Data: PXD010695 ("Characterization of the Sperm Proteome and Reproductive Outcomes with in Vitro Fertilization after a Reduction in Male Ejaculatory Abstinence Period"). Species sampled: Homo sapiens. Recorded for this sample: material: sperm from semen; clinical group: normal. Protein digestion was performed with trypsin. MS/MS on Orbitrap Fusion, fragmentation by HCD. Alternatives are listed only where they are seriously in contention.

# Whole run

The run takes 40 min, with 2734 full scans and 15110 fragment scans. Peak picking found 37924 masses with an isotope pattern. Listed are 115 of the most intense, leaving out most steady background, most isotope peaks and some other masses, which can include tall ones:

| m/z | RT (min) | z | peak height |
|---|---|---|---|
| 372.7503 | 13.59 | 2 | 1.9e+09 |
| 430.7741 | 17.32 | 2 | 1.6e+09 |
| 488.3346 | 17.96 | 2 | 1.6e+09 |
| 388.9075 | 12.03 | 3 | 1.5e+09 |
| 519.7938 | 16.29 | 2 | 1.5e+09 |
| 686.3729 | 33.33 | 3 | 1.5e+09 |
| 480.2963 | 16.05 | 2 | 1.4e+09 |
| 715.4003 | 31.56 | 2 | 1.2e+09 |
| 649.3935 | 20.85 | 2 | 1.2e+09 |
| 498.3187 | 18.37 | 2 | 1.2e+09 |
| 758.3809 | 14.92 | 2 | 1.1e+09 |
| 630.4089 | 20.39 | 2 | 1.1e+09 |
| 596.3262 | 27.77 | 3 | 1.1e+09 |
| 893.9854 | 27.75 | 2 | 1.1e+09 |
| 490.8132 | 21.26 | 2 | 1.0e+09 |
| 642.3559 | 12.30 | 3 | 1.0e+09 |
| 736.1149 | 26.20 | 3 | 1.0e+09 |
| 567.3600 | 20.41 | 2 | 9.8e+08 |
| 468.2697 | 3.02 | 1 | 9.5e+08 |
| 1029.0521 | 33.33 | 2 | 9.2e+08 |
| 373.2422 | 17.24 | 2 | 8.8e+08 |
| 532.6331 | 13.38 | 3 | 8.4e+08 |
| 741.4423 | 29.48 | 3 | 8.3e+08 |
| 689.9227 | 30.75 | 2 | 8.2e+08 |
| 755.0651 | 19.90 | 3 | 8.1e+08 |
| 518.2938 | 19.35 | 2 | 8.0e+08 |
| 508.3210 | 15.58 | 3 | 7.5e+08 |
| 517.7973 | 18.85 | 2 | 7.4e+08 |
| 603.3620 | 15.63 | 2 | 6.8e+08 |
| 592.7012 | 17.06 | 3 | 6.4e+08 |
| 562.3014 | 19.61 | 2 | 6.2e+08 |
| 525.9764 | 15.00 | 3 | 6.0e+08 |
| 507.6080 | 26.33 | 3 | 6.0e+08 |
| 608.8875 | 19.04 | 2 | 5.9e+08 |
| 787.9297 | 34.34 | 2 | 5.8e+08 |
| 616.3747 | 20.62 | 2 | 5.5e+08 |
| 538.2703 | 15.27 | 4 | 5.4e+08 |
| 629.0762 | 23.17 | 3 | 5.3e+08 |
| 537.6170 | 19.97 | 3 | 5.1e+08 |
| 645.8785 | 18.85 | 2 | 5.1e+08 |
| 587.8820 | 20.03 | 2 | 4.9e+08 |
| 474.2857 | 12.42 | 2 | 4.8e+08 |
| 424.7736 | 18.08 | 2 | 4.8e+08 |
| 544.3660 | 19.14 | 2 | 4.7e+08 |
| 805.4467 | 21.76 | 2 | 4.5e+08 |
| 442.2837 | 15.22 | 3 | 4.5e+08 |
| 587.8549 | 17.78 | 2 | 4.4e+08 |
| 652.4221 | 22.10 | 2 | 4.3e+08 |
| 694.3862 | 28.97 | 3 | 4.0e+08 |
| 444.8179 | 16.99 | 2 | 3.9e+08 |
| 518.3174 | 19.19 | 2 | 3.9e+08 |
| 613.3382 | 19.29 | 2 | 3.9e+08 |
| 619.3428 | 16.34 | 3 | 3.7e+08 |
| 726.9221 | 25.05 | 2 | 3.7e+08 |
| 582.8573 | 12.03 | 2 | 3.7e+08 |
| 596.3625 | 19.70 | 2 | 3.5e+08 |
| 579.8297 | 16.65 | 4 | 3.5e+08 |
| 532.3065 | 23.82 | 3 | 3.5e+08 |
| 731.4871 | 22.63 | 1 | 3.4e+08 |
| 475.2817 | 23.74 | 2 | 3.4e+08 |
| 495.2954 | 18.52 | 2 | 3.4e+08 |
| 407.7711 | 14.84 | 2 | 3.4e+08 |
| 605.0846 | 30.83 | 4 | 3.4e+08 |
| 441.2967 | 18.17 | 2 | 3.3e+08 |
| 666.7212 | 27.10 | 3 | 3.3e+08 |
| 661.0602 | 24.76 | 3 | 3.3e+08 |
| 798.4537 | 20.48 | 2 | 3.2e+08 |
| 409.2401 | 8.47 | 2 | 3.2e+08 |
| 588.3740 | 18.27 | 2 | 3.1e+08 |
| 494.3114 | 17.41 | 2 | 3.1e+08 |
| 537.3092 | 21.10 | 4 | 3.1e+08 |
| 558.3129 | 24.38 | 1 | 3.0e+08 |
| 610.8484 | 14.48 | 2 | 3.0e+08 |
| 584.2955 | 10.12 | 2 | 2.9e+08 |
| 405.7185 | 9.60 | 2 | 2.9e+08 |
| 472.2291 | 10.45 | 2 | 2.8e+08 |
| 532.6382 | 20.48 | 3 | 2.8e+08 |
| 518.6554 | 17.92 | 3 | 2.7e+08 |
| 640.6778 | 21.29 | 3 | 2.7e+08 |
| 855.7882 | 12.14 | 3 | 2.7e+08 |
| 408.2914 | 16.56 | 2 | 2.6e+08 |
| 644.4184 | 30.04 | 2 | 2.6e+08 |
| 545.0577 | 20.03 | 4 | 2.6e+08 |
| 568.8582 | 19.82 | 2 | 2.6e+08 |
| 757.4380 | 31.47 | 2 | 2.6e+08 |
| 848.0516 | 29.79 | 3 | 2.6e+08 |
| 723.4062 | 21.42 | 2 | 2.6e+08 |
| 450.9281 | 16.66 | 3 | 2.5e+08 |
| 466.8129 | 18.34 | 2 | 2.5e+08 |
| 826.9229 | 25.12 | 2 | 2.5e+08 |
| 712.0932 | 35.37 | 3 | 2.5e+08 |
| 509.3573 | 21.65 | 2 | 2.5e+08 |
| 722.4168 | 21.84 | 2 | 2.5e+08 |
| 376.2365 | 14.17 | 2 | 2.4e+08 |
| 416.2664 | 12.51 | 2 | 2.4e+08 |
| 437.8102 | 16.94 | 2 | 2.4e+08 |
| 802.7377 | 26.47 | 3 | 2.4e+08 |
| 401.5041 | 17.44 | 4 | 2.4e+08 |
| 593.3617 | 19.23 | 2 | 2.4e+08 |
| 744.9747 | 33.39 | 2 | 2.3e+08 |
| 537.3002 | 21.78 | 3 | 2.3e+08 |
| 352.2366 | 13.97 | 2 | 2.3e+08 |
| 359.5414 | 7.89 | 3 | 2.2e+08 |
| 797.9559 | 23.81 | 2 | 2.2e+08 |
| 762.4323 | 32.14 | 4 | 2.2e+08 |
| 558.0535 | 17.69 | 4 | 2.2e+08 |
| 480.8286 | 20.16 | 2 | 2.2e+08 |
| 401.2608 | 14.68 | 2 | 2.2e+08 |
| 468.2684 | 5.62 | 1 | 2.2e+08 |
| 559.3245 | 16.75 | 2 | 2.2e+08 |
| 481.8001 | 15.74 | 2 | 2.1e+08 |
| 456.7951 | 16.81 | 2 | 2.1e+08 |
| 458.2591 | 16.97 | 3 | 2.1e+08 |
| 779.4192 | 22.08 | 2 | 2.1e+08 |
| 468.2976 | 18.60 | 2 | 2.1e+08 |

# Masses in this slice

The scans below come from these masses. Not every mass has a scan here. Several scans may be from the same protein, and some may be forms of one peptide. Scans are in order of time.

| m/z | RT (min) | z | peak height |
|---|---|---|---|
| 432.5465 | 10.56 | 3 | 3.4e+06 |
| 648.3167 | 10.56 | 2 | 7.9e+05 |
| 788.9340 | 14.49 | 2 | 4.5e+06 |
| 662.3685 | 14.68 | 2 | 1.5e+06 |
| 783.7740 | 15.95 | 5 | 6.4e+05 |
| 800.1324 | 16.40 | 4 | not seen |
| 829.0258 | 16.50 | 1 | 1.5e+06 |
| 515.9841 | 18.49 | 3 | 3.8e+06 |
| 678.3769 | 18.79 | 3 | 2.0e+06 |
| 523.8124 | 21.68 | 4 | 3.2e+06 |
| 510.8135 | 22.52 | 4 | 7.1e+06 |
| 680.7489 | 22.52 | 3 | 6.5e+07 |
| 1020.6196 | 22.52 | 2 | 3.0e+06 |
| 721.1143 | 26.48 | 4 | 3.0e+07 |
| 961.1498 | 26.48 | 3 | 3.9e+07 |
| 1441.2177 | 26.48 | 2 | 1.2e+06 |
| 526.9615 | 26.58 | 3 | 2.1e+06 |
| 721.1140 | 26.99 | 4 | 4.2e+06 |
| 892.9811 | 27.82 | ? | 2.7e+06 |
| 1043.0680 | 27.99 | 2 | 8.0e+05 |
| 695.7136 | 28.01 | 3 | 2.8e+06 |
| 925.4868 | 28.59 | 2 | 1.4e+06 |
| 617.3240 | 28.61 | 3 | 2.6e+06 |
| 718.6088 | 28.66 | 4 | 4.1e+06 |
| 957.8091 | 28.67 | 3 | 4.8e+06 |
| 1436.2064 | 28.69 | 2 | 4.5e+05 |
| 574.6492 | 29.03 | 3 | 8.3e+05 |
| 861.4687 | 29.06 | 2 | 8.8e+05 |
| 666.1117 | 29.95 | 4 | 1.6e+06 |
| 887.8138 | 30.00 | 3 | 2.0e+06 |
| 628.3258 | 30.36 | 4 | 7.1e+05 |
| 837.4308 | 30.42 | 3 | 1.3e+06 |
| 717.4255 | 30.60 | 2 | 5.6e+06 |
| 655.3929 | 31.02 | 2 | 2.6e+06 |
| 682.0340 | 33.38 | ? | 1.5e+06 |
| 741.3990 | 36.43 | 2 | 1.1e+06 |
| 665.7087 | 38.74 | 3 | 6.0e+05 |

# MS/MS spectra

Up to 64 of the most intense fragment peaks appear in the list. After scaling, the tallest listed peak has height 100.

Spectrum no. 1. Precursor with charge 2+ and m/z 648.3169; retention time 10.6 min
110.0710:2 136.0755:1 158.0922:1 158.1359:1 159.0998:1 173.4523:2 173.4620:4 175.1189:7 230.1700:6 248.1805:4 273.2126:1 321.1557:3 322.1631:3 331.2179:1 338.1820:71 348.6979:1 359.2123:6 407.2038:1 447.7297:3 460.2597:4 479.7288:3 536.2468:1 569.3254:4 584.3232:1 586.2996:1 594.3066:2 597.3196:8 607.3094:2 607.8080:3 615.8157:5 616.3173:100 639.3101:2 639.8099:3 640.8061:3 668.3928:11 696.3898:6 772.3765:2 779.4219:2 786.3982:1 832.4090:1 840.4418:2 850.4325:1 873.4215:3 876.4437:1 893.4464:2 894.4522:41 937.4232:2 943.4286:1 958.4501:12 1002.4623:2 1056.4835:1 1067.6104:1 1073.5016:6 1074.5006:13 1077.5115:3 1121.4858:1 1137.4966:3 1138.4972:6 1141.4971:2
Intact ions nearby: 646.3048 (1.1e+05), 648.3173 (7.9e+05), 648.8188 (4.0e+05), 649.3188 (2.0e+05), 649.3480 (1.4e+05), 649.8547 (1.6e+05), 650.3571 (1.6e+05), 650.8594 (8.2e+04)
Fragment matches: y1 at 175.1189, y2 at 338.1820, y7 at 937.4232, b1 at 359.2123, b2 at 460.2597, b3 at 597.3196, b4 at 696.3898, b4^2+ at 348.6979, b6 at 958.4501, b6^2+ at 479.7288, y1-NH3 at 158.0922, y2-NH3 at 321.1557, y4-CH4SO at 536.2468, y6-CH4SO at 772.3765, y7-CH4SO at 873.4215, b5-CH4SO at 779.4219, b6-CH4SO at 894.4522, a1 at 331.2179, a3 at 569.3254, a4 at 668.3928, prec-CH4SO^2+ at 616.3173, prec-H2O^2+ at 639.3101, immonium H at 110.0710, immonium Y at 136.0755, cleaved tag at 230.1700, prec-H2O^2+ isotope at 639.8099
Sequence: (tmt)-ETHVM(ox)DYR (secure, 99%)

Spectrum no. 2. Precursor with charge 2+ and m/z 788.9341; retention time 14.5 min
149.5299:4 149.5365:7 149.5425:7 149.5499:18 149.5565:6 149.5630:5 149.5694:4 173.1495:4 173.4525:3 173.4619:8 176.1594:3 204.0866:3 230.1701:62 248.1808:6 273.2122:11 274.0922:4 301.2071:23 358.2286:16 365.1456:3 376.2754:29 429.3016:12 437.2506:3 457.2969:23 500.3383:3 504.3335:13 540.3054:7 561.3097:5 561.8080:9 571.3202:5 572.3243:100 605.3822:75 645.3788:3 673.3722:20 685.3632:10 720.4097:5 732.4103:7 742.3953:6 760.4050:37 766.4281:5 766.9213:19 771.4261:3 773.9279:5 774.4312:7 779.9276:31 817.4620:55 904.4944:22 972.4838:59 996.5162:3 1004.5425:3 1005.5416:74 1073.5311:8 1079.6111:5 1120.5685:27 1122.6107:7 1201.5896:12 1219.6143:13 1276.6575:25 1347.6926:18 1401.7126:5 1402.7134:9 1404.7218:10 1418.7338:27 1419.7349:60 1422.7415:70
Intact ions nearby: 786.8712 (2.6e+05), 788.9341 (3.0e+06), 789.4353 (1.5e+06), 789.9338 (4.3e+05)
Fragment matches: y1 at 376.2754, y2 at 504.3335, y3 at 605.3822, y4 at 720.4097, y5 at 817.4620, y6 at 904.4944, y7 at 1005.5416, y8 at 1120.5685, y10 at 1276.6575, b1 at 301.2071, b2 at 358.2286, b3 at 457.2969, b4 at 572.3243, b5 at 673.3722, b6 at 760.4050, b8 at 972.4838, b9 at 1073.5311, b10 at 1201.5896, b6-H2O at 742.3953, a1 at 273.2122, a3 at 429.3016, a5 at 645.3788, a6 at 732.4103, prec-H2O^2+ at 779.9276, cleaved tag at 230.1701
Sequence: (tmt)-AGVDTSPDTQK(tmt) (secure, 99%)

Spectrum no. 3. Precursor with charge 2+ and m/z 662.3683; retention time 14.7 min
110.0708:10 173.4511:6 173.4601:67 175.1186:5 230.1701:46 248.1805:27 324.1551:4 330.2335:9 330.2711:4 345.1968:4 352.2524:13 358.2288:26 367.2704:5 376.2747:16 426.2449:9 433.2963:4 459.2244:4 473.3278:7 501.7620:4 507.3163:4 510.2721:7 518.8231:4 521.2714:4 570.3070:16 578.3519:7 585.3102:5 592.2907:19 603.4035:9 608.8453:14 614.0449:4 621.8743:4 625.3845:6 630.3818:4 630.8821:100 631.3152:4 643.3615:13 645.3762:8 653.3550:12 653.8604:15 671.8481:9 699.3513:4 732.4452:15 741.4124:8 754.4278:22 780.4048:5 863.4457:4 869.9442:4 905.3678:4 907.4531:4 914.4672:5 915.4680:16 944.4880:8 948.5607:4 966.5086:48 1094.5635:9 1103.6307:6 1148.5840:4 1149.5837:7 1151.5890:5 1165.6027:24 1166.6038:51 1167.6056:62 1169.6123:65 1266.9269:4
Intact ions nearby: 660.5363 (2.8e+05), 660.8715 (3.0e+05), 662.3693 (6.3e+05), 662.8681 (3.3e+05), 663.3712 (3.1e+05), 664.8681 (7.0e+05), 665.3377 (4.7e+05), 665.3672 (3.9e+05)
Fragment matches: y1 at 376.2747, y2 at 433.2963, y4 at 603.4035, y5 at 754.4278, y7 at 966.5086, b1 at 358.2288, b3 at 570.3070, a1 at 330.2335, prec-H2O^2+ at 653.3550, prec-NH3^2+ at 653.8604, cleaved tag at 230.1701
Sequence: (tmt)-QPDEAVGK(tmt), carrying a sodium ion in place of a proton (+21.982 Da) at an undetermined site (probable, 90%)

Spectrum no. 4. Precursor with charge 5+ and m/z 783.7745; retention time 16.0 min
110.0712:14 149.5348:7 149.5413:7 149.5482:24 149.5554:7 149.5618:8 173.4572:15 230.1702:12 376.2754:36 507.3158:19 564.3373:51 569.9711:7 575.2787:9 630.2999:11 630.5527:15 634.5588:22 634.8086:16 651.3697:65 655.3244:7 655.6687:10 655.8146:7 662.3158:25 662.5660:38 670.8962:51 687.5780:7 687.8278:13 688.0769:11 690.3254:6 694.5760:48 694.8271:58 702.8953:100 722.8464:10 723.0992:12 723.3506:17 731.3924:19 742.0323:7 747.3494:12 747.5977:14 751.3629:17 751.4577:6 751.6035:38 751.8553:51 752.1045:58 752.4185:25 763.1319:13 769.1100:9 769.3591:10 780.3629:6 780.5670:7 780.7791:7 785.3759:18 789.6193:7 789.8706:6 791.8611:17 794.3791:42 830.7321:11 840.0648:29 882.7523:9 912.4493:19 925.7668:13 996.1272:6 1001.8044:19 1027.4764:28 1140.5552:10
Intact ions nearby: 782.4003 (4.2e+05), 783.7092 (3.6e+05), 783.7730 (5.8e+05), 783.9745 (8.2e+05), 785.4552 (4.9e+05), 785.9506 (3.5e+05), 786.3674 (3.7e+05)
Fragment matches: y1 at 376.2754, y2 at 507.3158, y3 at 564.3373, y4 at 651.3697, y5 at 752.4185, y6 at 912.4493, y7 at 1027.4764, y8 at 1140.5552, b9^2+ at 575.2787, b16^3+ at 751.3629, b17^3+ at 794.3791, b18^3+ at 840.0648, b19^3+ at 882.7523, b20^3+ at 925.7668, b22^3+ at 1001.8044, y10-H2O^2+ at 690.3254, prec-NH3^5+ at 780.3629, immonium H at 110.0712, cleaved tag at 230.1702, prec-NH3^5+ isotope at 780.5670
Sequence: (tmt)-AASMSNRSDK(tmt)AEEQC(cam)QEHQELDC(cam)TSGMK(tmt) (secure, 99%)

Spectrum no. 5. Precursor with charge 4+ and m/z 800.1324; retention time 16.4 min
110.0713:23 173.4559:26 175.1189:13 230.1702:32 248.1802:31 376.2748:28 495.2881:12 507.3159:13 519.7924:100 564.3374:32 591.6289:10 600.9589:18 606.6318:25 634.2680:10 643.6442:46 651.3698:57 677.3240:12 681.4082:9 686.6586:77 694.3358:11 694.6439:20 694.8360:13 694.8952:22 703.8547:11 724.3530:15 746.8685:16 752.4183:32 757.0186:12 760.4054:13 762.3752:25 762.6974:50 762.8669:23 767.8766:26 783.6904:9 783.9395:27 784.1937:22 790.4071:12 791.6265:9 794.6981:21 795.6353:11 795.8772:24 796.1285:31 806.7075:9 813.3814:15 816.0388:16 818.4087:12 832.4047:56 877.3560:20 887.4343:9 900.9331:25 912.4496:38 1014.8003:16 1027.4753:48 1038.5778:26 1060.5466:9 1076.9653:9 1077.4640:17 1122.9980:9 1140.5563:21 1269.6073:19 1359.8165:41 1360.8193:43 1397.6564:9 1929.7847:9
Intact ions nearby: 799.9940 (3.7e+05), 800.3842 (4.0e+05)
Compared with scan 4, the neutral mass is about 717.34 Da lighter. The peaks in common include that scan's y1, y2, y3, y4, y5, y6, y7 and y8. Moved by the same mass, divided by the ion's charge: that scan's b18^3+ to 600.9589 (b11^3+ here), b19^3+ to 643.6442 (b12^3+ here), b20^3+ to 686.6586 (b13^3+ here), b22^3+ to 762.6974 (b15^3+ here).
Fragment matches: y1 at 376.2748, y2 at 507.3159, y3 at 564.3374, y4 at 651.3698, y5 at 752.4183, y6 at 912.4496, y7 at 1027.4753, y8 at 1140.5563, y9 at 1269.6073, y10 at 1397.6564, b5^2+ at 495.2881, b8^2+ at 703.8547, b9^2+ at 767.8766, b10^2+ at 832.4047, b11^2+ at 900.9331, b11^3+ at 600.9589, b12^3+ at 643.6442, b13^3+ at 686.6586, b14^3+ at 724.3530, b15^3+ at 762.6974, b16^3+ at 816.0388, prec-H2O^4+ at 795.6353, prec-NH3^4+ at 795.8772, immonium H at 110.0713, cleaved tag at 230.1702, prec-NH3^4+ isotope at 796.1285
Sequence: (tmt)-SDK(tmt)AEEQC(cam)QEHQELDC(cam)TSGMK(tmt) (secure, 99%)

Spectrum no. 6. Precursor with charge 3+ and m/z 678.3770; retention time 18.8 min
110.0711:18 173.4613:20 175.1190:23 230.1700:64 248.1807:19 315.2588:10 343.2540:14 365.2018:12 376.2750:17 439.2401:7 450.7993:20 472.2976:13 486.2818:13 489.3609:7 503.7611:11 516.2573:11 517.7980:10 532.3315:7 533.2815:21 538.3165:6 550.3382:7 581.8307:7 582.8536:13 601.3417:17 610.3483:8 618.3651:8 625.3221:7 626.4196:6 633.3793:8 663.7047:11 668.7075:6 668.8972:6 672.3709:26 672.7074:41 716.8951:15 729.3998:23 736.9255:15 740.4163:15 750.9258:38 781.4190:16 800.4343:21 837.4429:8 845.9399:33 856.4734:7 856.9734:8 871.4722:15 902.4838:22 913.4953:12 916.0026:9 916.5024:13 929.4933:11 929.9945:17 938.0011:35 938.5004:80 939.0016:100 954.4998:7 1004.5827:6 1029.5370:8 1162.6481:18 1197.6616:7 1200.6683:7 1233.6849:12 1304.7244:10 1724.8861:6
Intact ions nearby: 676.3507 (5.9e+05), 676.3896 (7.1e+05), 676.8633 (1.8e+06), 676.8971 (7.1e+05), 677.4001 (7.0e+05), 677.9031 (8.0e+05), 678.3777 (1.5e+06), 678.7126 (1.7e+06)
Fragment matches: y1 at 175.1190, y4 at 533.2815, y6 at 1004.5827, y7^2+ at 538.3165, y8 at 1162.6481, y8^2+ at 581.8307, y9 at 1233.6849, y10 at 1304.7244, y11^2+ at 716.8951, y12^2+ at 781.4190, y13^2+ at 845.9399, b1 at 343.2540, b2 at 472.2976, b3 at 601.3417, b4 at 729.3998, b5 at 800.4343, b6 at 871.4722, b8 at 1029.5370, b10^2+ at 750.9258, b12^2+ at 856.4734, y4-NH3 at 516.2573, a1 at 315.2588, prec-H2O^3+ at 672.3709, prec-NH3^3+ at 672.7074, cleaved tag at 230.1700, b12^2+ isotope at 856.9734
Sequence: (tmt)-LEEQAASANK(tmt)PNFR (secure, 99%)

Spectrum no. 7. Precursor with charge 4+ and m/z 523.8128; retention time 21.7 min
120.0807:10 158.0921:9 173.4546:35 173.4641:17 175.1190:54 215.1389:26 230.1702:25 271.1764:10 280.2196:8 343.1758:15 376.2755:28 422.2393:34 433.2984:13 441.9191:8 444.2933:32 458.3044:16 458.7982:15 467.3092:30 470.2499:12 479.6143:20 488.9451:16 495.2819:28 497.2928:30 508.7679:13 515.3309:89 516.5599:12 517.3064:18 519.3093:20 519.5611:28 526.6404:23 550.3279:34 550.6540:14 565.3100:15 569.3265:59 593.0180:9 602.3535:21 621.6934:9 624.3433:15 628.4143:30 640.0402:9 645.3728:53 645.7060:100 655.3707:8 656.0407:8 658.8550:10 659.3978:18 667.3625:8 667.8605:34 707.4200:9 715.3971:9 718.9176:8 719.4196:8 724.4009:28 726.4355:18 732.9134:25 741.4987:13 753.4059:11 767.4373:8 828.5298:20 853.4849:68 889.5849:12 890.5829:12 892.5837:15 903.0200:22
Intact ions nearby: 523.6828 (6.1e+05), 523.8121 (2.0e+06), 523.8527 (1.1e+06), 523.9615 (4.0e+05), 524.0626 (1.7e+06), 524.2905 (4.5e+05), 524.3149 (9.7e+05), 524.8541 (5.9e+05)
Fragment matches: y1 at 175.1190, y4 at 444.2933, y5 at 515.3309, y6 at 628.4143, y7 at 741.4987, y8 at 828.5298, y10^2+ at 550.3279, y13^2+ at 753.4059, b4^2+ at 497.2928, b6^3+ at 422.2393, b8^2+ at 732.9134, b8^3+ at 488.9451, b9^3+ at 526.6404, b11^2+ at 853.4849, b11^3+ at 569.3265, b12^2+ at 903.0200, b12^3+ at 602.3535, b13^3+ at 640.0402, y1-NH3 at 158.0921, y2-NH3 at 271.1764, b6-NH3^2+ at 624.3433, b7-H2O^2+ at 667.3625, b7-NH3^2+ at 667.8605, b8-NH3^2+ at 724.4009, prec-H2O^4+ at 519.3093, prec-NH3^4+ at 519.5611, cleaved tag at 230.1702
Sequence: (tmt)-K(tmt)YQDRDSLIAGVIR (secure, 99%)

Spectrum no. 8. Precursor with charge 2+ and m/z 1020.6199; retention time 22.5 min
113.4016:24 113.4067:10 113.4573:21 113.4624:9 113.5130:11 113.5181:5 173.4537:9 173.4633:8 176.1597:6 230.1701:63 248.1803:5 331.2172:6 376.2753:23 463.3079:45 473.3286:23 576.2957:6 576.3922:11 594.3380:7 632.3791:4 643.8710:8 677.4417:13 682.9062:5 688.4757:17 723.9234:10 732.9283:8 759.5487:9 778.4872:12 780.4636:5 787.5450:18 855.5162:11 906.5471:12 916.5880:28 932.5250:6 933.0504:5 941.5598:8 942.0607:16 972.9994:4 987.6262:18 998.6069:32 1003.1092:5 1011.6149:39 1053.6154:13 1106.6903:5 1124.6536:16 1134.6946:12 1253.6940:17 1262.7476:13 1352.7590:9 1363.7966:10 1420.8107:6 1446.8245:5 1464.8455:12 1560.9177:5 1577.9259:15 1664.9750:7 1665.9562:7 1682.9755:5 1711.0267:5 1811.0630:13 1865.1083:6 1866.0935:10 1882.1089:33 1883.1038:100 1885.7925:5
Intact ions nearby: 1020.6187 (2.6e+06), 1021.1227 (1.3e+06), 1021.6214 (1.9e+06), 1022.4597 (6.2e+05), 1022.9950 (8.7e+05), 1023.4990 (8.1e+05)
Fragment matches: y1 at 376.2753, y2 at 463.3079, y3 at 576.3922, y4 at 677.4417, y5 at 778.4872, y6 at 906.5471, y7 at 1053.6154, y8 at 1124.6536, y9 at 1253.6940, y10 at 1352.7590, y11^2+ at 855.5162, b1 at 331.2172, b2 at 688.4757, b3 at 787.5450, b4 at 916.5880, b5 at 987.6262, b6 at 1134.6946, b7 at 1262.7476, b8 at 1363.7966, b9 at 1464.8455, b9^2+ at 732.9283, b10 at 1577.9259, b11 at 1664.9750, b9-H2O at 1446.8245, b9-H2O^2+ at 723.9234, b10-NH3 at 1560.9177, b10-H2O^2+ at 780.4636, a3 at 759.5487, prec-H2O^2+ at 1011.6149, cleaved tag at 230.1701
Sequence: (tmt)-TK(tmt)VEAFQTTISK(tmt) (secure, 99%)

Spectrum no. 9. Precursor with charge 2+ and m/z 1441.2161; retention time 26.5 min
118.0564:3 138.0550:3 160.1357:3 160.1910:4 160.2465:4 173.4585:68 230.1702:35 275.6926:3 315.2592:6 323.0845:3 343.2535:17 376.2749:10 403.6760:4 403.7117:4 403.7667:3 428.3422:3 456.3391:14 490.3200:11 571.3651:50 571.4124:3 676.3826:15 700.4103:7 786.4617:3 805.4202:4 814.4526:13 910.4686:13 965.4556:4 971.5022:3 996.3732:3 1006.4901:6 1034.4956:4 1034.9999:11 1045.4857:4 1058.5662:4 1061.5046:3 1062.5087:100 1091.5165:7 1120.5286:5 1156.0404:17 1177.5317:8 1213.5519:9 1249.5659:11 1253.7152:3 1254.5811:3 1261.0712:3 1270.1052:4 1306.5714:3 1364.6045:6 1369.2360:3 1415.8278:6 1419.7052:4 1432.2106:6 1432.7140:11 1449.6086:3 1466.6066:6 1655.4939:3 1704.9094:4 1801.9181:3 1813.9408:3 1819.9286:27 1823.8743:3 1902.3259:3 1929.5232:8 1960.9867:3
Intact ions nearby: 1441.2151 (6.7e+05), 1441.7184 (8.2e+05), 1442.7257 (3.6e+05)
Fragment matches: y1 at 376.2749, y2 at 490.3200, y4 at 676.3826, y5 at 805.4202, y6 at 965.4556, y7 at 1062.5087, y8 at 1177.5317, y9 at 1306.5714, y10 at 1466.6066, y11 at 1823.8743, y13^2+ at 1034.4956, y14^2+ at 1091.5165, y15^2+ at 1156.0404, y16^2+ at 1213.5519, y17^2+ at 1270.1052, b1 at 343.2535, b2 at 456.3391, b3 at 571.3651, b4 at 700.4103, b5 at 814.4526, b7 at 1058.5662, b8 at 1415.8278, b10 at 1704.9094, b11 at 1819.9286, b11^2+ at 910.4686, y7-NH3 at 1045.4857, b11-H2O at 1801.9181, a1 at 315.2592, a2 at 428.3422, prec-H2O^2+ at 1432.2106, prec-NH3^2+ at 1432.7140, int(PFK(tmt)C(cam)ED) at 1006.4901, cleaved tag at 230.1702
Sequence: (tmt)-LLN(deam)ENPFK(tmt)C(cam)EDPC(cam)EGENK(tmt) (secure, 99%)

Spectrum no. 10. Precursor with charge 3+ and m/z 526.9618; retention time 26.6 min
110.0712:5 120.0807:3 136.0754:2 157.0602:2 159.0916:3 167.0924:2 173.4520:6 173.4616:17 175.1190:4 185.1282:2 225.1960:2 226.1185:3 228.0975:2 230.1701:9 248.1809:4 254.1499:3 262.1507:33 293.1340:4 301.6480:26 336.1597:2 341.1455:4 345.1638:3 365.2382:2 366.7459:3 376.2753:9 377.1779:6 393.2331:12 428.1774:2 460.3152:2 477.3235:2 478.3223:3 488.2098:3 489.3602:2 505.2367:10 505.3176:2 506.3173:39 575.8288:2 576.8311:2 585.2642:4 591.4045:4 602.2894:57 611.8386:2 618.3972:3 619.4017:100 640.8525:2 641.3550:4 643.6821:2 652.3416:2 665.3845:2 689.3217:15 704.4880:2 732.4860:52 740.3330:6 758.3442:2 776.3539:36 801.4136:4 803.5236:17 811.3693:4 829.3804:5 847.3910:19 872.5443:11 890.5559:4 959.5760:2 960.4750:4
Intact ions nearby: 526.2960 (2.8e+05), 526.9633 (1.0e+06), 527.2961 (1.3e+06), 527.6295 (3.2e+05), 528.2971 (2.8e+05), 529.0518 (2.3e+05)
Fragment matches: y1 at 175.1190, y2 at 262.1507, y3 at 377.1779, y4 at 505.2367, y5 at 602.2894, y5^2+ at 301.6480, y6 at 689.3217, y6^2+ at 345.1638, y7 at 776.3539, y8 at 847.3910, y9 at 960.4750, b1 at 393.2331, b2 at 506.3173, b3 at 619.4017, b4 at 732.4860, b5 at 803.5236, b6 at 890.5559, y4-NH3 at 488.2098, y5-NH3 at 585.2642, y5-NH3^2+ at 293.1340, y6-H2O^2+ at 336.1597, y7-H2O at 758.3442, y8-H2O at 829.3804, b6-H2O at 872.5443, b7-H2O at 959.5760, a1 at 365.2382, a2 at 478.3223, a3 at 591.4045, a4 at 704.4880, int(LA) at 185.1282, int(PQ) at 226.1185, int(PQD) at 341.1455, int(SPQD) at 428.1774, immonium Y at 136.0754, cleaved tag at 230.1701
Sequence: (tmt)-YLLLASSPQDSR (secure, 99%)

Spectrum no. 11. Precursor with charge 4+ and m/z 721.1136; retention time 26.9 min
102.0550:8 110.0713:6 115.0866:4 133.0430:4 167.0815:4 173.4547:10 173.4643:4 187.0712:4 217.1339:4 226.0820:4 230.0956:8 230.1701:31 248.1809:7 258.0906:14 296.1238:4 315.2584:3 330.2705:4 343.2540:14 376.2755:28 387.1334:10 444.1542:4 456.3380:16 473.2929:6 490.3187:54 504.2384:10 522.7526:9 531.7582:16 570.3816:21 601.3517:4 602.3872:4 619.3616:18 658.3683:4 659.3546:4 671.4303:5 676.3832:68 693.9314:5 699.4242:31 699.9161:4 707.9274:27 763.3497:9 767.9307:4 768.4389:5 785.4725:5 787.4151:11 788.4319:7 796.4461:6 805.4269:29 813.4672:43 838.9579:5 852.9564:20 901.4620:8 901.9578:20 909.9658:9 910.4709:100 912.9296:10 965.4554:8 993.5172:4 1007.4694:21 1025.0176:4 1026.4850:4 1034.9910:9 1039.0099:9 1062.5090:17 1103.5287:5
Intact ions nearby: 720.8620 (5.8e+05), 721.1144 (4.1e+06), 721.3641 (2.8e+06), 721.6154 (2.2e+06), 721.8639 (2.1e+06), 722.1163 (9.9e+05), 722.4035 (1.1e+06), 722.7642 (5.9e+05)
Fragment matches: no ion series assigned
Sequence: unassigned

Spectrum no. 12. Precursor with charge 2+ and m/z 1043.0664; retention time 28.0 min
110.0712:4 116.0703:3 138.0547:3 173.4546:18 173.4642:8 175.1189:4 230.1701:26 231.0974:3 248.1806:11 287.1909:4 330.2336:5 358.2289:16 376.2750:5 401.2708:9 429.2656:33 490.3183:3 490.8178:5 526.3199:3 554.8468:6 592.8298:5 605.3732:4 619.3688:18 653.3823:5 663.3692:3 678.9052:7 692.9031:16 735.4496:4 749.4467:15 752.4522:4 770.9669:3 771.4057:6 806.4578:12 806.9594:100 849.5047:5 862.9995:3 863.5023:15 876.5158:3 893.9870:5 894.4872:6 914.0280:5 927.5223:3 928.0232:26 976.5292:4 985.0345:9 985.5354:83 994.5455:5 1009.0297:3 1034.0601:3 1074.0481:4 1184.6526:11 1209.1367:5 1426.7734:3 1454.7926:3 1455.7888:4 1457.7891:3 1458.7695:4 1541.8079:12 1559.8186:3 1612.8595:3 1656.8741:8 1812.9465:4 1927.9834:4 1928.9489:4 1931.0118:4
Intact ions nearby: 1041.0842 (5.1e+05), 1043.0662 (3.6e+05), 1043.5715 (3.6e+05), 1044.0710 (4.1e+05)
Fragment matches: y1 at 116.0703, y2 at 231.0974, y11 at 1559.8186, y12 at 1656.8741, b1 at 287.1909, b2 at 358.2289, b3 at 429.2656, b4 at 526.3199, b7^2+ at 554.8468, b8^2+ at 619.3688, b9^2+ at 692.9031, b10^2+ at 749.4467, b11^2+ at 806.9594, b12^2+ at 863.5023, b13^2+ at 928.0232, b14^2+ at 985.5354, y11-H2O at 1541.8079, y11-H2O^2+ at 771.4057, b14-H2O^2+ at 976.5292, a2 at 330.2336, a3 at 401.2708, prec-H2O^2+ at 1034.0601, cleaved tag at 230.1701
Sequence: (tmt)-GAAPPK(tmt)QEFLDIEDP (secure, 99%)

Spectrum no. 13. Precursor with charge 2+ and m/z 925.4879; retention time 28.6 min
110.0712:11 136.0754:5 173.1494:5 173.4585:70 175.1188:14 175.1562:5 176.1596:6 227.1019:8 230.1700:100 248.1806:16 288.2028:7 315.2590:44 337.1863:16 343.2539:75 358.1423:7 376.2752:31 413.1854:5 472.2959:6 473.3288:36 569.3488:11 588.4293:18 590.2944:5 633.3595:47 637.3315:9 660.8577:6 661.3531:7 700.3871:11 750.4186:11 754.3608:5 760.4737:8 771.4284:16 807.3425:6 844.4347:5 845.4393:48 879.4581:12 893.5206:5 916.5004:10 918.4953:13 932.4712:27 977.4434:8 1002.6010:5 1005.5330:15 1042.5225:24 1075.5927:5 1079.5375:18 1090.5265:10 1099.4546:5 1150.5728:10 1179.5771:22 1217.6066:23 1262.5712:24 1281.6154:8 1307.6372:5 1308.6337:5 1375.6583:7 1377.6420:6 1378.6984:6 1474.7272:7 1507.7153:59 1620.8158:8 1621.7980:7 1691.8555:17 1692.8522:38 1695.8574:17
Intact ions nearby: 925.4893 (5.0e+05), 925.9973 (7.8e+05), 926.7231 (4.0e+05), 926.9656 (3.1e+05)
Fragment matches: y1 at 376.2752, y2 at 473.3288, y3 at 633.3595, y5 at 845.4393, y6 at 932.4712, y7 at 1079.5375, y8 at 1150.5728, y9 at 1281.6154, y11 at 1507.7153, y11^2+ at 754.3608, b1 at 343.2539, b3 at 569.3488, b4 at 700.3871, b5 at 771.4284, b6 at 918.4953, b7 at 1005.5330, b9 at 1217.6066, b10 at 1377.6420, a1 at 315.2590, int(PE) at 227.1019, int(PEM) at 358.1423, cleaved tag at 230.1700
Sequence: (tmt)-LPEMAFSPDC(cam)PK(tmt) (secure, 99%)

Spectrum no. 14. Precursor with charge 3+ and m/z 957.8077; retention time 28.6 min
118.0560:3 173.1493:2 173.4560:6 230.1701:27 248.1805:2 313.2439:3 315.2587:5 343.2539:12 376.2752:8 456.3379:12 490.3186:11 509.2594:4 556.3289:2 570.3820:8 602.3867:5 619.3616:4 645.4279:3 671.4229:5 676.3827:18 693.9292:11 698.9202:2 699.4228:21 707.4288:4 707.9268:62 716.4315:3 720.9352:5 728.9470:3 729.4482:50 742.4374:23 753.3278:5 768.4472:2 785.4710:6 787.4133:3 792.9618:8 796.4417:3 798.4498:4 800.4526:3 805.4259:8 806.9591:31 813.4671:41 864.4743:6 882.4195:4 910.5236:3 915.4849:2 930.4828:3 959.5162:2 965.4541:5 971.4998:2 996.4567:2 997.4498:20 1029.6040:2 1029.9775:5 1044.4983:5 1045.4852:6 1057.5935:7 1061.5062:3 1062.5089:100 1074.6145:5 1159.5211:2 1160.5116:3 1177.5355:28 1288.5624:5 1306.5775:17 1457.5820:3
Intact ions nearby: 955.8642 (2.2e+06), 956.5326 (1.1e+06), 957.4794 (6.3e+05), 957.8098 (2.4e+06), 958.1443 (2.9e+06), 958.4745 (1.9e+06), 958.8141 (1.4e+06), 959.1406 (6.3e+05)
Relative to scan 9, this peptide measures about 10.02 Da lighter. The peaks in common include scan 9's y1, y2, y4, y5, y6, y7, y8 and y9.
Fragment matches: y1 at 376.2752, y2 at 490.3186, y3 at 619.3616, y4 at 676.3827, y5 at 805.4259, y6 at 965.4541, y7 at 1062.5089, y8 at 1177.5355, y9 at 1306.5775, y10 at 1457.5820, y13^2+ at 1029.9775, b1 at 343.2539, b2 at 456.3379, b3 at 570.3820, b4 at 699.4228, b5 at 813.4671, b6 at 910.5236, b7 at 1057.5935, b8^2+ at 707.9268, y5-H2O at 787.4133, y7-H2O at 1044.4983, y7-NH3 at 1045.4852, y8-H2O at 1159.5211, y8-NH3 at 1160.5116, y9-H2O at 1288.5624, b5-NH3 at 796.4417, b8-H2O^2+ at 698.9202, a1 at 315.2587, a5 at 785.4710, int(K(tmt)C(triox)) at 509.2594, int(PFK(tmt)) at 602.3867, int(NPFK(tmt)) at 716.4315, int(K(tmt)C(triox)ED) at 753.3278, int(PFK(tmt)C(triox)E) at 882.4195, int(PFK(tmt)C(triox)ED) at 997.4498, cleaved tag at 230.1701
Sequence: (tmt)-LLNENPFK(tmt)C(triox)EDPC(cam)EGENK(tmt) (probable, 90%)

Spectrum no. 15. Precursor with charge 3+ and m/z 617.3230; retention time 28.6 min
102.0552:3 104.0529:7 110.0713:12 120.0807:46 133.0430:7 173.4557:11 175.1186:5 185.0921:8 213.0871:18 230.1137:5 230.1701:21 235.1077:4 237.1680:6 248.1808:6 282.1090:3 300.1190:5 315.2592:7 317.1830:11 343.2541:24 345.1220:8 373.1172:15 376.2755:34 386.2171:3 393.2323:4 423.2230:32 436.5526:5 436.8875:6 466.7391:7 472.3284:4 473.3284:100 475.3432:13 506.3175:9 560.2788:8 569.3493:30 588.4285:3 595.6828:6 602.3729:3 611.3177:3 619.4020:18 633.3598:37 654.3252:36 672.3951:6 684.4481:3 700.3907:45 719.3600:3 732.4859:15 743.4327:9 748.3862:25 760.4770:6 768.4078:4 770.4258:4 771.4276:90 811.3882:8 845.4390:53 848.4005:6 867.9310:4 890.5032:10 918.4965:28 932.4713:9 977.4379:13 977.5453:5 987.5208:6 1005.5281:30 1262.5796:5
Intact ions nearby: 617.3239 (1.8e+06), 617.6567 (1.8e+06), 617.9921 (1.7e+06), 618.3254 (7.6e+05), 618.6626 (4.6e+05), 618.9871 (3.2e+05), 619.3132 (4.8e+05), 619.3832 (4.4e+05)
Same neutral mass as scan 13, in a different charge state and at about the same time. Shared peaks include scan 13's b5, b6, b7, y1, y2, y3, y5 and y6.
Fragment matches: y1 at 376.2755, y2 at 473.3284, y2^2+ at 237.1680, y3 at 633.3598, y3^2+ at 317.1830, y4 at 748.3862, y5 at 845.4390, y5^2+ at 423.2230, y6 at 932.4713, y6^2+ at 466.7391, b1 at 343.2541, b3 at 569.3493, b4 at 700.3907, b5 at 771.4276, b6 at 918.4965, b7 at 1005.5281, b7-H2O at 987.5208, a1 at 315.2592, a4 at 672.3951, a5 at 743.4327, a6 at 890.5032, prec-H2O^3+ at 611.3177, int(SP) at 185.0921, int(PD) at 213.0871, int(FS) at 235.1077, int(SPD-H2O) at 282.1090, int(SPD) at 300.1190, int(PDC(cam)) at 373.1172, immonium E at 102.0552, immonium M at 104.0529, immonium F at 120.0807, immonium C(cam) at 133.0430, cleaved tag at 230.1701
Sequence: (tmt)-LPEMAFSPDC(cam)PK(tmt) (secure, 99%)

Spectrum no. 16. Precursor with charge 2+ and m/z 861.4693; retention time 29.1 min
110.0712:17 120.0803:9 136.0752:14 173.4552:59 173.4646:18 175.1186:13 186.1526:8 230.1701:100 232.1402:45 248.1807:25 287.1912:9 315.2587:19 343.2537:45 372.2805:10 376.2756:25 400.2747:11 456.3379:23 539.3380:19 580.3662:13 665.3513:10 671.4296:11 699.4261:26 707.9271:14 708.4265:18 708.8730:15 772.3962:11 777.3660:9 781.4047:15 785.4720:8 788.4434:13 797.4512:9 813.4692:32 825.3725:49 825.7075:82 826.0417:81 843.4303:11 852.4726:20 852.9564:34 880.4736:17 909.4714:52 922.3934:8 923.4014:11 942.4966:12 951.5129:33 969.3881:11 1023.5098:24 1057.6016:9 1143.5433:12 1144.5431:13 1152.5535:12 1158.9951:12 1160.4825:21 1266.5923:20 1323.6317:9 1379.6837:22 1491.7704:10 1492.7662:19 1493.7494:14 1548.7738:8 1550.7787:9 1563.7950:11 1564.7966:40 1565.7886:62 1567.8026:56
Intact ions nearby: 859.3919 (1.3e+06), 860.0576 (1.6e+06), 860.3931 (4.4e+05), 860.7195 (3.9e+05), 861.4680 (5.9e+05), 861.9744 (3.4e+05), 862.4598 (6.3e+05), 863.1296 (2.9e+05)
Compared with scan 14, this peptide measures about 1149.48 Da lighter. The peaks in common include that scan's b1, b2, b4, b5, b7 and b8^2+.
Fragment matches: y3 at 665.3513, y5 at 909.4714, y6 at 1023.5098, y7 at 1152.5535, y8 at 1266.5923, y9 at 1379.6837, b1 at 343.2537, b2 at 456.3379, b4 at 699.4261, b5 at 813.4692, b7 at 1057.6016, b8^2+ at 707.9271, a1 at 315.2587, a4 at 671.4296, a5 at 785.4720, prec-H2O^2+ at 852.4726, prec-NH3^2+ at 852.9564, immonium F at 120.0803, cleaved tag at 230.1701, b8^2+ isotope at 708.4265
Sequence: (tmt)-LLNENPFK(tmt)C(cam)E (secure, 99%)

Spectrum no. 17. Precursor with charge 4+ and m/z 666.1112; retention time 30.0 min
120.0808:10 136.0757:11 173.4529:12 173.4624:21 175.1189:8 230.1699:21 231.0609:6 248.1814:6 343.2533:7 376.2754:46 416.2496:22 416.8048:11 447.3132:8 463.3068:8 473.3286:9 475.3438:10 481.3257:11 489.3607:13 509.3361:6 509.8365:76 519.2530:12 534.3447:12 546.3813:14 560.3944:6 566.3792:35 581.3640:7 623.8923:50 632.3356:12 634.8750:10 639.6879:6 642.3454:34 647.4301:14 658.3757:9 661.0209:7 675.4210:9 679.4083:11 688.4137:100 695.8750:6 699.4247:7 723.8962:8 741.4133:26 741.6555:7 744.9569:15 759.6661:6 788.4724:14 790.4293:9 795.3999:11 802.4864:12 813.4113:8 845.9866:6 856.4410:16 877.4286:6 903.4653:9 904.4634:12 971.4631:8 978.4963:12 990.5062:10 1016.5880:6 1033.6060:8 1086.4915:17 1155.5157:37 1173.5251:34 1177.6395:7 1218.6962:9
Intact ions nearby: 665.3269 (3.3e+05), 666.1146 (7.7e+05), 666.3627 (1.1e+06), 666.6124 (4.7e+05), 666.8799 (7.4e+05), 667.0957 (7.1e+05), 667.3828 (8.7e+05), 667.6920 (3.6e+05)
Fragment matches: y1 at 376.2754, y3^2+ at 416.8048, y4^2+ at 481.3257, y5^2+ at 509.8365, y6^2+ at 566.3792, y7^2+ at 623.8923, y8^2+ at 688.4137, y9^2+ at 744.9569, y10^2+ at 788.4724, y11^2+ at 845.9866, b1 at 416.2496, b3 at 642.3454, b4 at 741.4133, b5 at 856.4410, b6 at 971.4631, b7 at 1086.4915, b8 at 1173.5251, y8-H2O^2+ at 679.4083, b8-H2O at 1155.5157, int(DD) at 231.0609, cleaved tag at 230.1699
Sequence: (tmt)-WPEVDDDSIEDLGEVK(tmt)K(tmt) (secure, 98%)

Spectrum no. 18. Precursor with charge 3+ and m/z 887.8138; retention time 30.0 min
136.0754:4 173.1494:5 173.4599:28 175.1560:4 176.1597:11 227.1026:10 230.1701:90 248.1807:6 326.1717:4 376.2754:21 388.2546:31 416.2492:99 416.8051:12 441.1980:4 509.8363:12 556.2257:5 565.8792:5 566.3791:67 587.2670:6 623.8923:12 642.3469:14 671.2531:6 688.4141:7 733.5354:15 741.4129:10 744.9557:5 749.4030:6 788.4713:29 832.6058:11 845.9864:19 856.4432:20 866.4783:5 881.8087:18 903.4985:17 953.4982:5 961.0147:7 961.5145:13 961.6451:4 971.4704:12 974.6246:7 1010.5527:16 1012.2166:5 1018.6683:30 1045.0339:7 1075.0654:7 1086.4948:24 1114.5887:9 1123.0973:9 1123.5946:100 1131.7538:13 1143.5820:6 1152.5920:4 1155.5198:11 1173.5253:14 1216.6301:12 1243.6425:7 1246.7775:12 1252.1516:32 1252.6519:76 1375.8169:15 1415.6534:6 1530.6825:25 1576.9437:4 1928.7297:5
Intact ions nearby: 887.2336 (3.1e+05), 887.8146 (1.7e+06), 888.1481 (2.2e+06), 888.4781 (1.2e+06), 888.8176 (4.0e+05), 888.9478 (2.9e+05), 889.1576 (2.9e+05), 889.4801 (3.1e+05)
The same neutral mass as scan 17, in a different charge state and at about the same time. Shared peaks include that scan's y3^2+, y5^2+, y6^2+, y7^2+, y8^2+, y9^2+, y10^2+ and y11^2+.
Fragment matches: y1 at 376.2754, y2 at 733.5354, y3 at 832.6058, y3^2+ at 416.8051, y4 at 961.6451, y5 at 1018.6683, y5^2+ at 509.8363, y6 at 1131.7538, y6^2+ at 566.3791, y7 at 1246.7775, y7^2+ at 623.8923, y8 at 1375.8169, y8^2+ at 688.4141, y9^2+ at 744.9557, y10^2+ at 788.4713, y11^2+ at 845.9864, y12^2+ at 903.4985, y13^2+ at 961.0147, y14^2+ at 1010.5527, y15^2+ at 1075.0654, y16^2+ at 1123.5946, y16^3+ at 749.4030, b1 at 416.2492, b3 at 642.3469, b4 at 741.4129, b5 at 856.4432, b6 at 971.4704, b7 at 1086.4948, b8 at 1173.5253, b10 at 1415.6534, b11 at 1530.6825, b16^2+ at 1143.5820, y16-H2O^2+ at 1114.5887, b8-H2O at 1155.5198, a1 at 388.2546, prec-H2O^3+ at 881.8087, int(PE) at 227.1026, int(PEV) at 326.1717, int(PEVD) at 441.1980, int(PEVDD) at 556.2257, int(PEVDDD) at 671.2531, cleaved tag at 230.1701, y13^2+ isotope at 961.5145
Sequence: (tmt)-WPEVDDDSIEDLGEVK(tmt)K(tmt) (secure, 99%)

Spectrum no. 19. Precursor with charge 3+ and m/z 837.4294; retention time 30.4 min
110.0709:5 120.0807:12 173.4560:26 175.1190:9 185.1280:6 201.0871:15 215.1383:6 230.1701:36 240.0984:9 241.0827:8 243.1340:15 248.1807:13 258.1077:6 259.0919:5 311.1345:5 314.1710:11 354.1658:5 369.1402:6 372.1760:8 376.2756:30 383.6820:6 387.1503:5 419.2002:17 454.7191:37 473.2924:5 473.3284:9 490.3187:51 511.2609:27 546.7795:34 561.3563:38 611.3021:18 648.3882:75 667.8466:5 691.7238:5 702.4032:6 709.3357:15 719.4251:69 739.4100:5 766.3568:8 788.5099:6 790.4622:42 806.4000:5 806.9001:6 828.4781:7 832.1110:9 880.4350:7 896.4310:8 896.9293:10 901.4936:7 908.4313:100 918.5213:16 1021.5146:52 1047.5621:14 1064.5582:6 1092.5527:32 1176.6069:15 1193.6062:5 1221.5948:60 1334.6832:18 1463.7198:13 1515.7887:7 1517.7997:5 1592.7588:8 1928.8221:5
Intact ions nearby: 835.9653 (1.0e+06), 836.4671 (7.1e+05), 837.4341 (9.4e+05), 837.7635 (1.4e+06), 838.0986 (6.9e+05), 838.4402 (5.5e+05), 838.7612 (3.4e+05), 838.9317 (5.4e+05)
Fragment matches: y1 at 376.2756, y2 at 490.3187, y3 at 561.3563, y4 at 648.3882, y5 at 719.4251, y6 at 790.4622, y7 at 918.5213, y8 at 1047.5621, y9 at 1176.6069, b4 at 709.3357, b5 at 766.3568, b7 at 908.4313, b8 at 1021.5146, b9 at 1092.5527, b10 at 1221.5948, b11 at 1334.6832, b12 at 1463.7198, b13 at 1592.7588, y2-NH3 at 473.2924, y5-NH3 at 702.4032, a7 at 880.4350, a9 at 1064.5582, a10 at 1193.6062, int(AL) at 185.1280, int(AE) at 201.0871, int(EL-CO) at 215.1383, int(EQ-H2O) at 240.0984, int(EE-H2O) at 241.0827, int(EL) at 243.1340, int(EQ) at 258.1077, int(EE) at 259.0919, int(LAE) at 314.1710, int(ELE-H2O) at 354.1658, int(EEQ-H2O) at 369.1402, int(ELE) at 372.1760, int(EEQ) at 387.1503, cleaved tag at 230.1701
Sequence: (tmt)-YSNDGAALAELEEQAASANK(tmt) (secure, 99%)

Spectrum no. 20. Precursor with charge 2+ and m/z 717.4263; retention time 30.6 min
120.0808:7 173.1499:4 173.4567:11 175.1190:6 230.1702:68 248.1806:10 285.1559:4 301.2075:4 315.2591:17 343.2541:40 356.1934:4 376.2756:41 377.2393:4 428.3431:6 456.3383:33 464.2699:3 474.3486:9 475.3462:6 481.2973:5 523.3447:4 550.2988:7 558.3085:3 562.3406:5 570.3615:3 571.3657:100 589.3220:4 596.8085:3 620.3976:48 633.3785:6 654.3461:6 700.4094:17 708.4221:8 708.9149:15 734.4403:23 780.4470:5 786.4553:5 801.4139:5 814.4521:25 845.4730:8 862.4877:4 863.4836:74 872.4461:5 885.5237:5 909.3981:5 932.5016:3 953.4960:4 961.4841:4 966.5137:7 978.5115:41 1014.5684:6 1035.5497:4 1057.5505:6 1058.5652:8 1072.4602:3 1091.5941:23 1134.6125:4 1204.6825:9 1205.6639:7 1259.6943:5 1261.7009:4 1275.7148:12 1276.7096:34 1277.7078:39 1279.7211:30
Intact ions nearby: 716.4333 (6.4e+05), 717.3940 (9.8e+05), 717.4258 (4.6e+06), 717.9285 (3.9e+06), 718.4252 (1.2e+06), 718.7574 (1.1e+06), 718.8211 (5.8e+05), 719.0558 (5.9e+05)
Against scan 9, this peptide measures about 1447.58 Da lighter. Recurring here: that scan's b1, b2, b3, b4, b5, b7 and y1.
Fragment matches: y1 at 376.2756, y2 at 523.3447, y3 at 620.3976, y4 at 734.4403, y5 at 863.4836, y6 at 978.5115, y7 at 1091.5941, b1 at 343.2541, b2 at 456.3383, b3 at 571.3657, b4 at 700.4094, b5 at 814.4521, b7 at 1058.5652, y5-H2O at 845.4730, y6-NH3 at 961.4841, a1 at 315.2591, a2 at 428.3431, a5 at 786.4553, prec-H2O^2+ at 708.4221, prec-NH3^2+ at 708.9149, immonium F at 120.0808, cleaved tag at 230.1702
Sequence: (tmt)-LLN(deam)ENPFK(tmt) (secure, 99%)

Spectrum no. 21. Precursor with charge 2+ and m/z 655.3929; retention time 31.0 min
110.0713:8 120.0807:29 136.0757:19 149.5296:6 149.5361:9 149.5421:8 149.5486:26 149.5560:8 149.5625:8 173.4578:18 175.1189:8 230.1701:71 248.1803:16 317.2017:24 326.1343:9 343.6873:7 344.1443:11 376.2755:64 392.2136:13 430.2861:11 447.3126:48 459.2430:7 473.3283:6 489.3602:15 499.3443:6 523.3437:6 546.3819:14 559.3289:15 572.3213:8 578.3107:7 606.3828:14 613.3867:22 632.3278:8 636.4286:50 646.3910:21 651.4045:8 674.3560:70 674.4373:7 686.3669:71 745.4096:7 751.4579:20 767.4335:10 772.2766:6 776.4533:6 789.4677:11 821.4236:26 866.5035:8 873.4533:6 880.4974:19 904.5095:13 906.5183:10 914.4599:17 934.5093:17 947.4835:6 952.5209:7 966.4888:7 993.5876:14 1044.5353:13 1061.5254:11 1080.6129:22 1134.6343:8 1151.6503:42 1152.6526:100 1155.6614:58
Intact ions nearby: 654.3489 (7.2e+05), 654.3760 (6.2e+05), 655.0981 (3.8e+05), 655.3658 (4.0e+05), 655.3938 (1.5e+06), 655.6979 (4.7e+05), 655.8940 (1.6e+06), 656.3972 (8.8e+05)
Fragment matches: y1 at 376.2755, y2 at 489.3602, y3 at 636.4286, y4 at 751.4579, y5 at 880.4974, y6 at 993.5876, b1 at 317.2017, b2 at 430.2861, b3 at 559.3289, b4 at 674.3560, b5 at 821.4236, b6 at 934.5093, a6 at 906.5183, prec-H2O^2+ at 646.3910, immonium F at 120.0807, cleaved tag at 230.1701
Sequence: (tmt)-SLEDFLK(tmt) (secure, 99%)

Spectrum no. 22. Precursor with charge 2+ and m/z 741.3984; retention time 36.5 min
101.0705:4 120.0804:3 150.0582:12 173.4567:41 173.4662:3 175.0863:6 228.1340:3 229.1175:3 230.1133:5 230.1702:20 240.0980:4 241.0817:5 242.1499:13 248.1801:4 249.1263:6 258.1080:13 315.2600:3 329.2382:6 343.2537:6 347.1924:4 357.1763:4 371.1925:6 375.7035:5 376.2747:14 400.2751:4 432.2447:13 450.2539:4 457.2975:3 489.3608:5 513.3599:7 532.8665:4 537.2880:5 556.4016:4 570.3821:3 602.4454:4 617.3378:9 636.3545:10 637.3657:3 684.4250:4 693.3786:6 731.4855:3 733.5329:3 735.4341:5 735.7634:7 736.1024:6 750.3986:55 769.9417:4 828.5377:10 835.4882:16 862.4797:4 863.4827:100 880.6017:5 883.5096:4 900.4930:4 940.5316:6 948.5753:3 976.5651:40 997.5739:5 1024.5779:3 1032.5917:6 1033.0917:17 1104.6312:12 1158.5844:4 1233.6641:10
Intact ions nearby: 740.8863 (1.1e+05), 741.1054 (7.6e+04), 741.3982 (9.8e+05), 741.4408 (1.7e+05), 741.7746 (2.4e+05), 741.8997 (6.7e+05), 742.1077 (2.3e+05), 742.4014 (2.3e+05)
Fragment matches: y1 at 150.0582, y2 at 249.1263, b2 at 450.2539, b3 at 537.2880, b4 at 636.3545, b5 at 693.3786, b6 at 750.3986, b7 at 863.4827, b8 at 976.5651, b9 at 1104.6312, b10 at 1233.6641, b2-H2O at 432.2447, a7 at 835.4882, a8 at 948.5753, int(GGL) at 228.1340, int(EV) at 229.1175, int(QE-CO) at 230.1133, int(QE-H2O) at 240.0980, int(LQ) at 242.1499, int(QE) at 258.1080, int(QEV) at 357.1763, int(LQE) at 371.1925, immonium Q at 101.0705, cleaved tag at 230.1702
Sequence: (tmt)-GYSVGGLLQEVM (secure, 99%)

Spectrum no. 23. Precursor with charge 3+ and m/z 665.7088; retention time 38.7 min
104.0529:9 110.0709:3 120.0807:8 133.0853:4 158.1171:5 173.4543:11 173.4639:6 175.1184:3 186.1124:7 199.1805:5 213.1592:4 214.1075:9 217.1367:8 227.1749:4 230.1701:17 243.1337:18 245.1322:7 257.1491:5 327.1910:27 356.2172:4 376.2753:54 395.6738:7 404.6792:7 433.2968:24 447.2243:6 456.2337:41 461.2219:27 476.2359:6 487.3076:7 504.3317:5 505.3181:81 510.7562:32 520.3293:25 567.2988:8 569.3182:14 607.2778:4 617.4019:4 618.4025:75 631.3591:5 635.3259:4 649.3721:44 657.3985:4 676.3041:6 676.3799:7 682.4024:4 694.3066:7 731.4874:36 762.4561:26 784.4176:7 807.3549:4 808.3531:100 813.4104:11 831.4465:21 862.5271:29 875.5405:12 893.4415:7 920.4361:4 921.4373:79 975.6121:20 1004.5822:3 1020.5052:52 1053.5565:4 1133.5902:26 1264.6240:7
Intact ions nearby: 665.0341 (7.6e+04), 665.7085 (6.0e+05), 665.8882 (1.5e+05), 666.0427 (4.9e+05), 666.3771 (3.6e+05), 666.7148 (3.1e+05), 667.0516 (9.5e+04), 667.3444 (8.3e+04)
Fragment matches: y1 at 376.2753, y2 at 505.3181, y3 at 618.4025, y4 at 731.4874, y5 at 862.5271, y6 at 975.6121, b2 at 476.2359, b3 at 607.2778, b4 at 694.3066, b5 at 808.3531, b6 at 921.4373, b7 at 1020.5052, b8 at 1133.5902, b9 at 1264.6240, y2-H2O at 487.3076, b4-H2O at 676.3041, a6 at 893.4415, int(LI-CO) at 199.1805, int(IV) at 213.1592, int(LM-CO) at 217.1367, int(LI) at 227.1749, int(IQ(deam)) at 243.1337, int(LM) at 245.1322, int(LIQ(deam)) at 356.2172, immonium M at 104.0529, cleaved tag at 230.1701
Sequence: (tmt)-MDMSNIVLMLIQ(deam)K(tmt) (secure, 99%)

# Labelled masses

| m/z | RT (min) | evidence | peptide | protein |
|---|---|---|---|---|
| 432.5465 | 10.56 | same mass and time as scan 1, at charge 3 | (tmt)-ETHVM(ox)DYR | PSME2 |
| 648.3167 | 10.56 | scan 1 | (tmt)-ETHVM(ox)DYR | PSME2 |
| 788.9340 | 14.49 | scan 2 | (tmt)-AGVDTSPDTQK(tmt) | TXNRD2 |
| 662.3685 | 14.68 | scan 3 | (tmt)-QPDEAVGK(tmt) with a sodium ion in place of a proton (+21.982 Da) (unlocalised) | AKAP4 |
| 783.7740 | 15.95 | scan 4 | (tmt)-AASMSNRSDK(tmt)AEEQC(cam)QEHQELDC(cam)TSGMK(tmt) | AKAP4 |
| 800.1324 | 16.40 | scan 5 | (tmt)-SDK(tmt)AEEQC(cam)QEHQELDC(cam)TSGMK(tmt) | AKAP4 |
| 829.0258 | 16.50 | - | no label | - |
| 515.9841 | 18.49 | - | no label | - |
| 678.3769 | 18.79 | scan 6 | (tmt)-LEEQAASANK(tmt)PNFR | AKAP4 |
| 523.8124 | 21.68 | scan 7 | (tmt)-K(tmt)YQDRDSLIAGVIR | TBC1D17 |
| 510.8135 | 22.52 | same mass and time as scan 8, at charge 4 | (tmt)-TK(tmt)VEAFQTTISK(tmt) | PSME2 |
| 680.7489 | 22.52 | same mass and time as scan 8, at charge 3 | (tmt)-TK(tmt)VEAFQTTISK(tmt) | PSME2 |
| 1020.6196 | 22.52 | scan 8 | (tmt)-TK(tmt)VEAFQTTISK(tmt) | PSME2 |
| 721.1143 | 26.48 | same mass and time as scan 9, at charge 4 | (tmt)-LLN(deam)ENPFK(tmt)C(cam)EDPC(cam)EGENK(tmt) | AKAP4 |
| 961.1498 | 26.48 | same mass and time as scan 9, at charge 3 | (tmt)-LLN(deam)ENPFK(tmt)C(cam)EDPC(cam)EGENK(tmt) | AKAP4 |
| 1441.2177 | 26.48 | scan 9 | (tmt)-LLN(deam)ENPFK(tmt)C(cam)EDPC(cam)EGENK(tmt) | AKAP4 |
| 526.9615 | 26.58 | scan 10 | (tmt)-YLLLASSPQDSR | TBC1D17 |
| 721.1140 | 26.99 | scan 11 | no label | - |
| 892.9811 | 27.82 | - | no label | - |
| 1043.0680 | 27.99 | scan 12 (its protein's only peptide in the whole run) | (tmt)-GAAPPK(tmt)QEFLDIEDP | TIMP2 (rests on one peptide) |
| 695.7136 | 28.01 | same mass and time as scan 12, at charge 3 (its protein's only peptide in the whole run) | (tmt)-GAAPPK(tmt)QEFLDIEDP | TIMP2 (rests on one peptide) |
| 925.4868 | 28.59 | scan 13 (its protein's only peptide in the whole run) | (tmt)-LPEMAFSPDC(cam)PK(tmt) | ATG7 (rests on one peptide) |
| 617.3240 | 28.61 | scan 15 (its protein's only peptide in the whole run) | (tmt)-LPEMAFSPDC(cam)PK(tmt) | ATG7 (rests on one peptide) |
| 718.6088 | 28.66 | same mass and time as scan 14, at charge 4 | (tmt)-LLNENPFK(tmt)C(triox)EDPC(cam)EGENK(tmt) | AKAP4 |
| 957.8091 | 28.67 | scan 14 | (tmt)-LLNENPFK(tmt)C(triox)EDPC(cam)EGENK(tmt) | AKAP4 |
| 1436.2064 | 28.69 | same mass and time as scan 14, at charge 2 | (tmt)-LLNENPFK(tmt)C(triox)EDPC(cam)EGENK(tmt) | AKAP4 |
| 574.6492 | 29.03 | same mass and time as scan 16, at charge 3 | (tmt)-LLNENPFK(tmt)C(cam)E | AKAP4 |
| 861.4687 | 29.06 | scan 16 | (tmt)-LLNENPFK(tmt)C(cam)E | AKAP4 |
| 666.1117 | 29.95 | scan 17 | (tmt)-WPEVDDDSIEDLGEVK(tmt)K(tmt) | DENR |
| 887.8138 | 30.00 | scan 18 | (tmt)-WPEVDDDSIEDLGEVK(tmt)K(tmt) | DENR |
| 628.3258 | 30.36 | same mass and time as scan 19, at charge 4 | (tmt)-YSNDGAALAELEEQAASANK(tmt) | AKAP4 |
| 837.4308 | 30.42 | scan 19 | (tmt)-YSNDGAALAELEEQAASANK(tmt) | AKAP4 |
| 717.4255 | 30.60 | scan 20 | (tmt)-LLN(deam)ENPFK(tmt) | AKAP4 |
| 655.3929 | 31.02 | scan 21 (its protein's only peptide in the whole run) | (tmt)-SLEDFLK(tmt) | DDX60 (or a close relative) (rests on one peptide) |
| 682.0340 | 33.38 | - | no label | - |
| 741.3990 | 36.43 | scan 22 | (tmt)-GYSVGGLLQEVM | AKAP4 |
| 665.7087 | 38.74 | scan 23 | (tmt)-MDMSNIVLMLIQ(deam)K(tmt) | AKAP4 |

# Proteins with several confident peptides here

- Scans 1 and 8: 2 peptides of Proteasome activator complex subunit 2 (PSME2, Q9UL46). These scans cover residues 155-166 and 181-188 of its 239 residues.
- Scans 3, 4, 5, 6, 9, 14, 16, 19, 20, 22 and 23: 10 peptides of A-kinase anchor protein 4 (AKAP4, Q5JQC9). These scans cover residues 624-654, 663-690, 714-737, 815-826 and 833-840 of its 854 residues.
- Scans 7 and 10: 2 peptides of TBC1 domain family member 17 (TBC1D17, Q9HA65). These scans cover residues 23-36 and 171-182 of its 648 residues.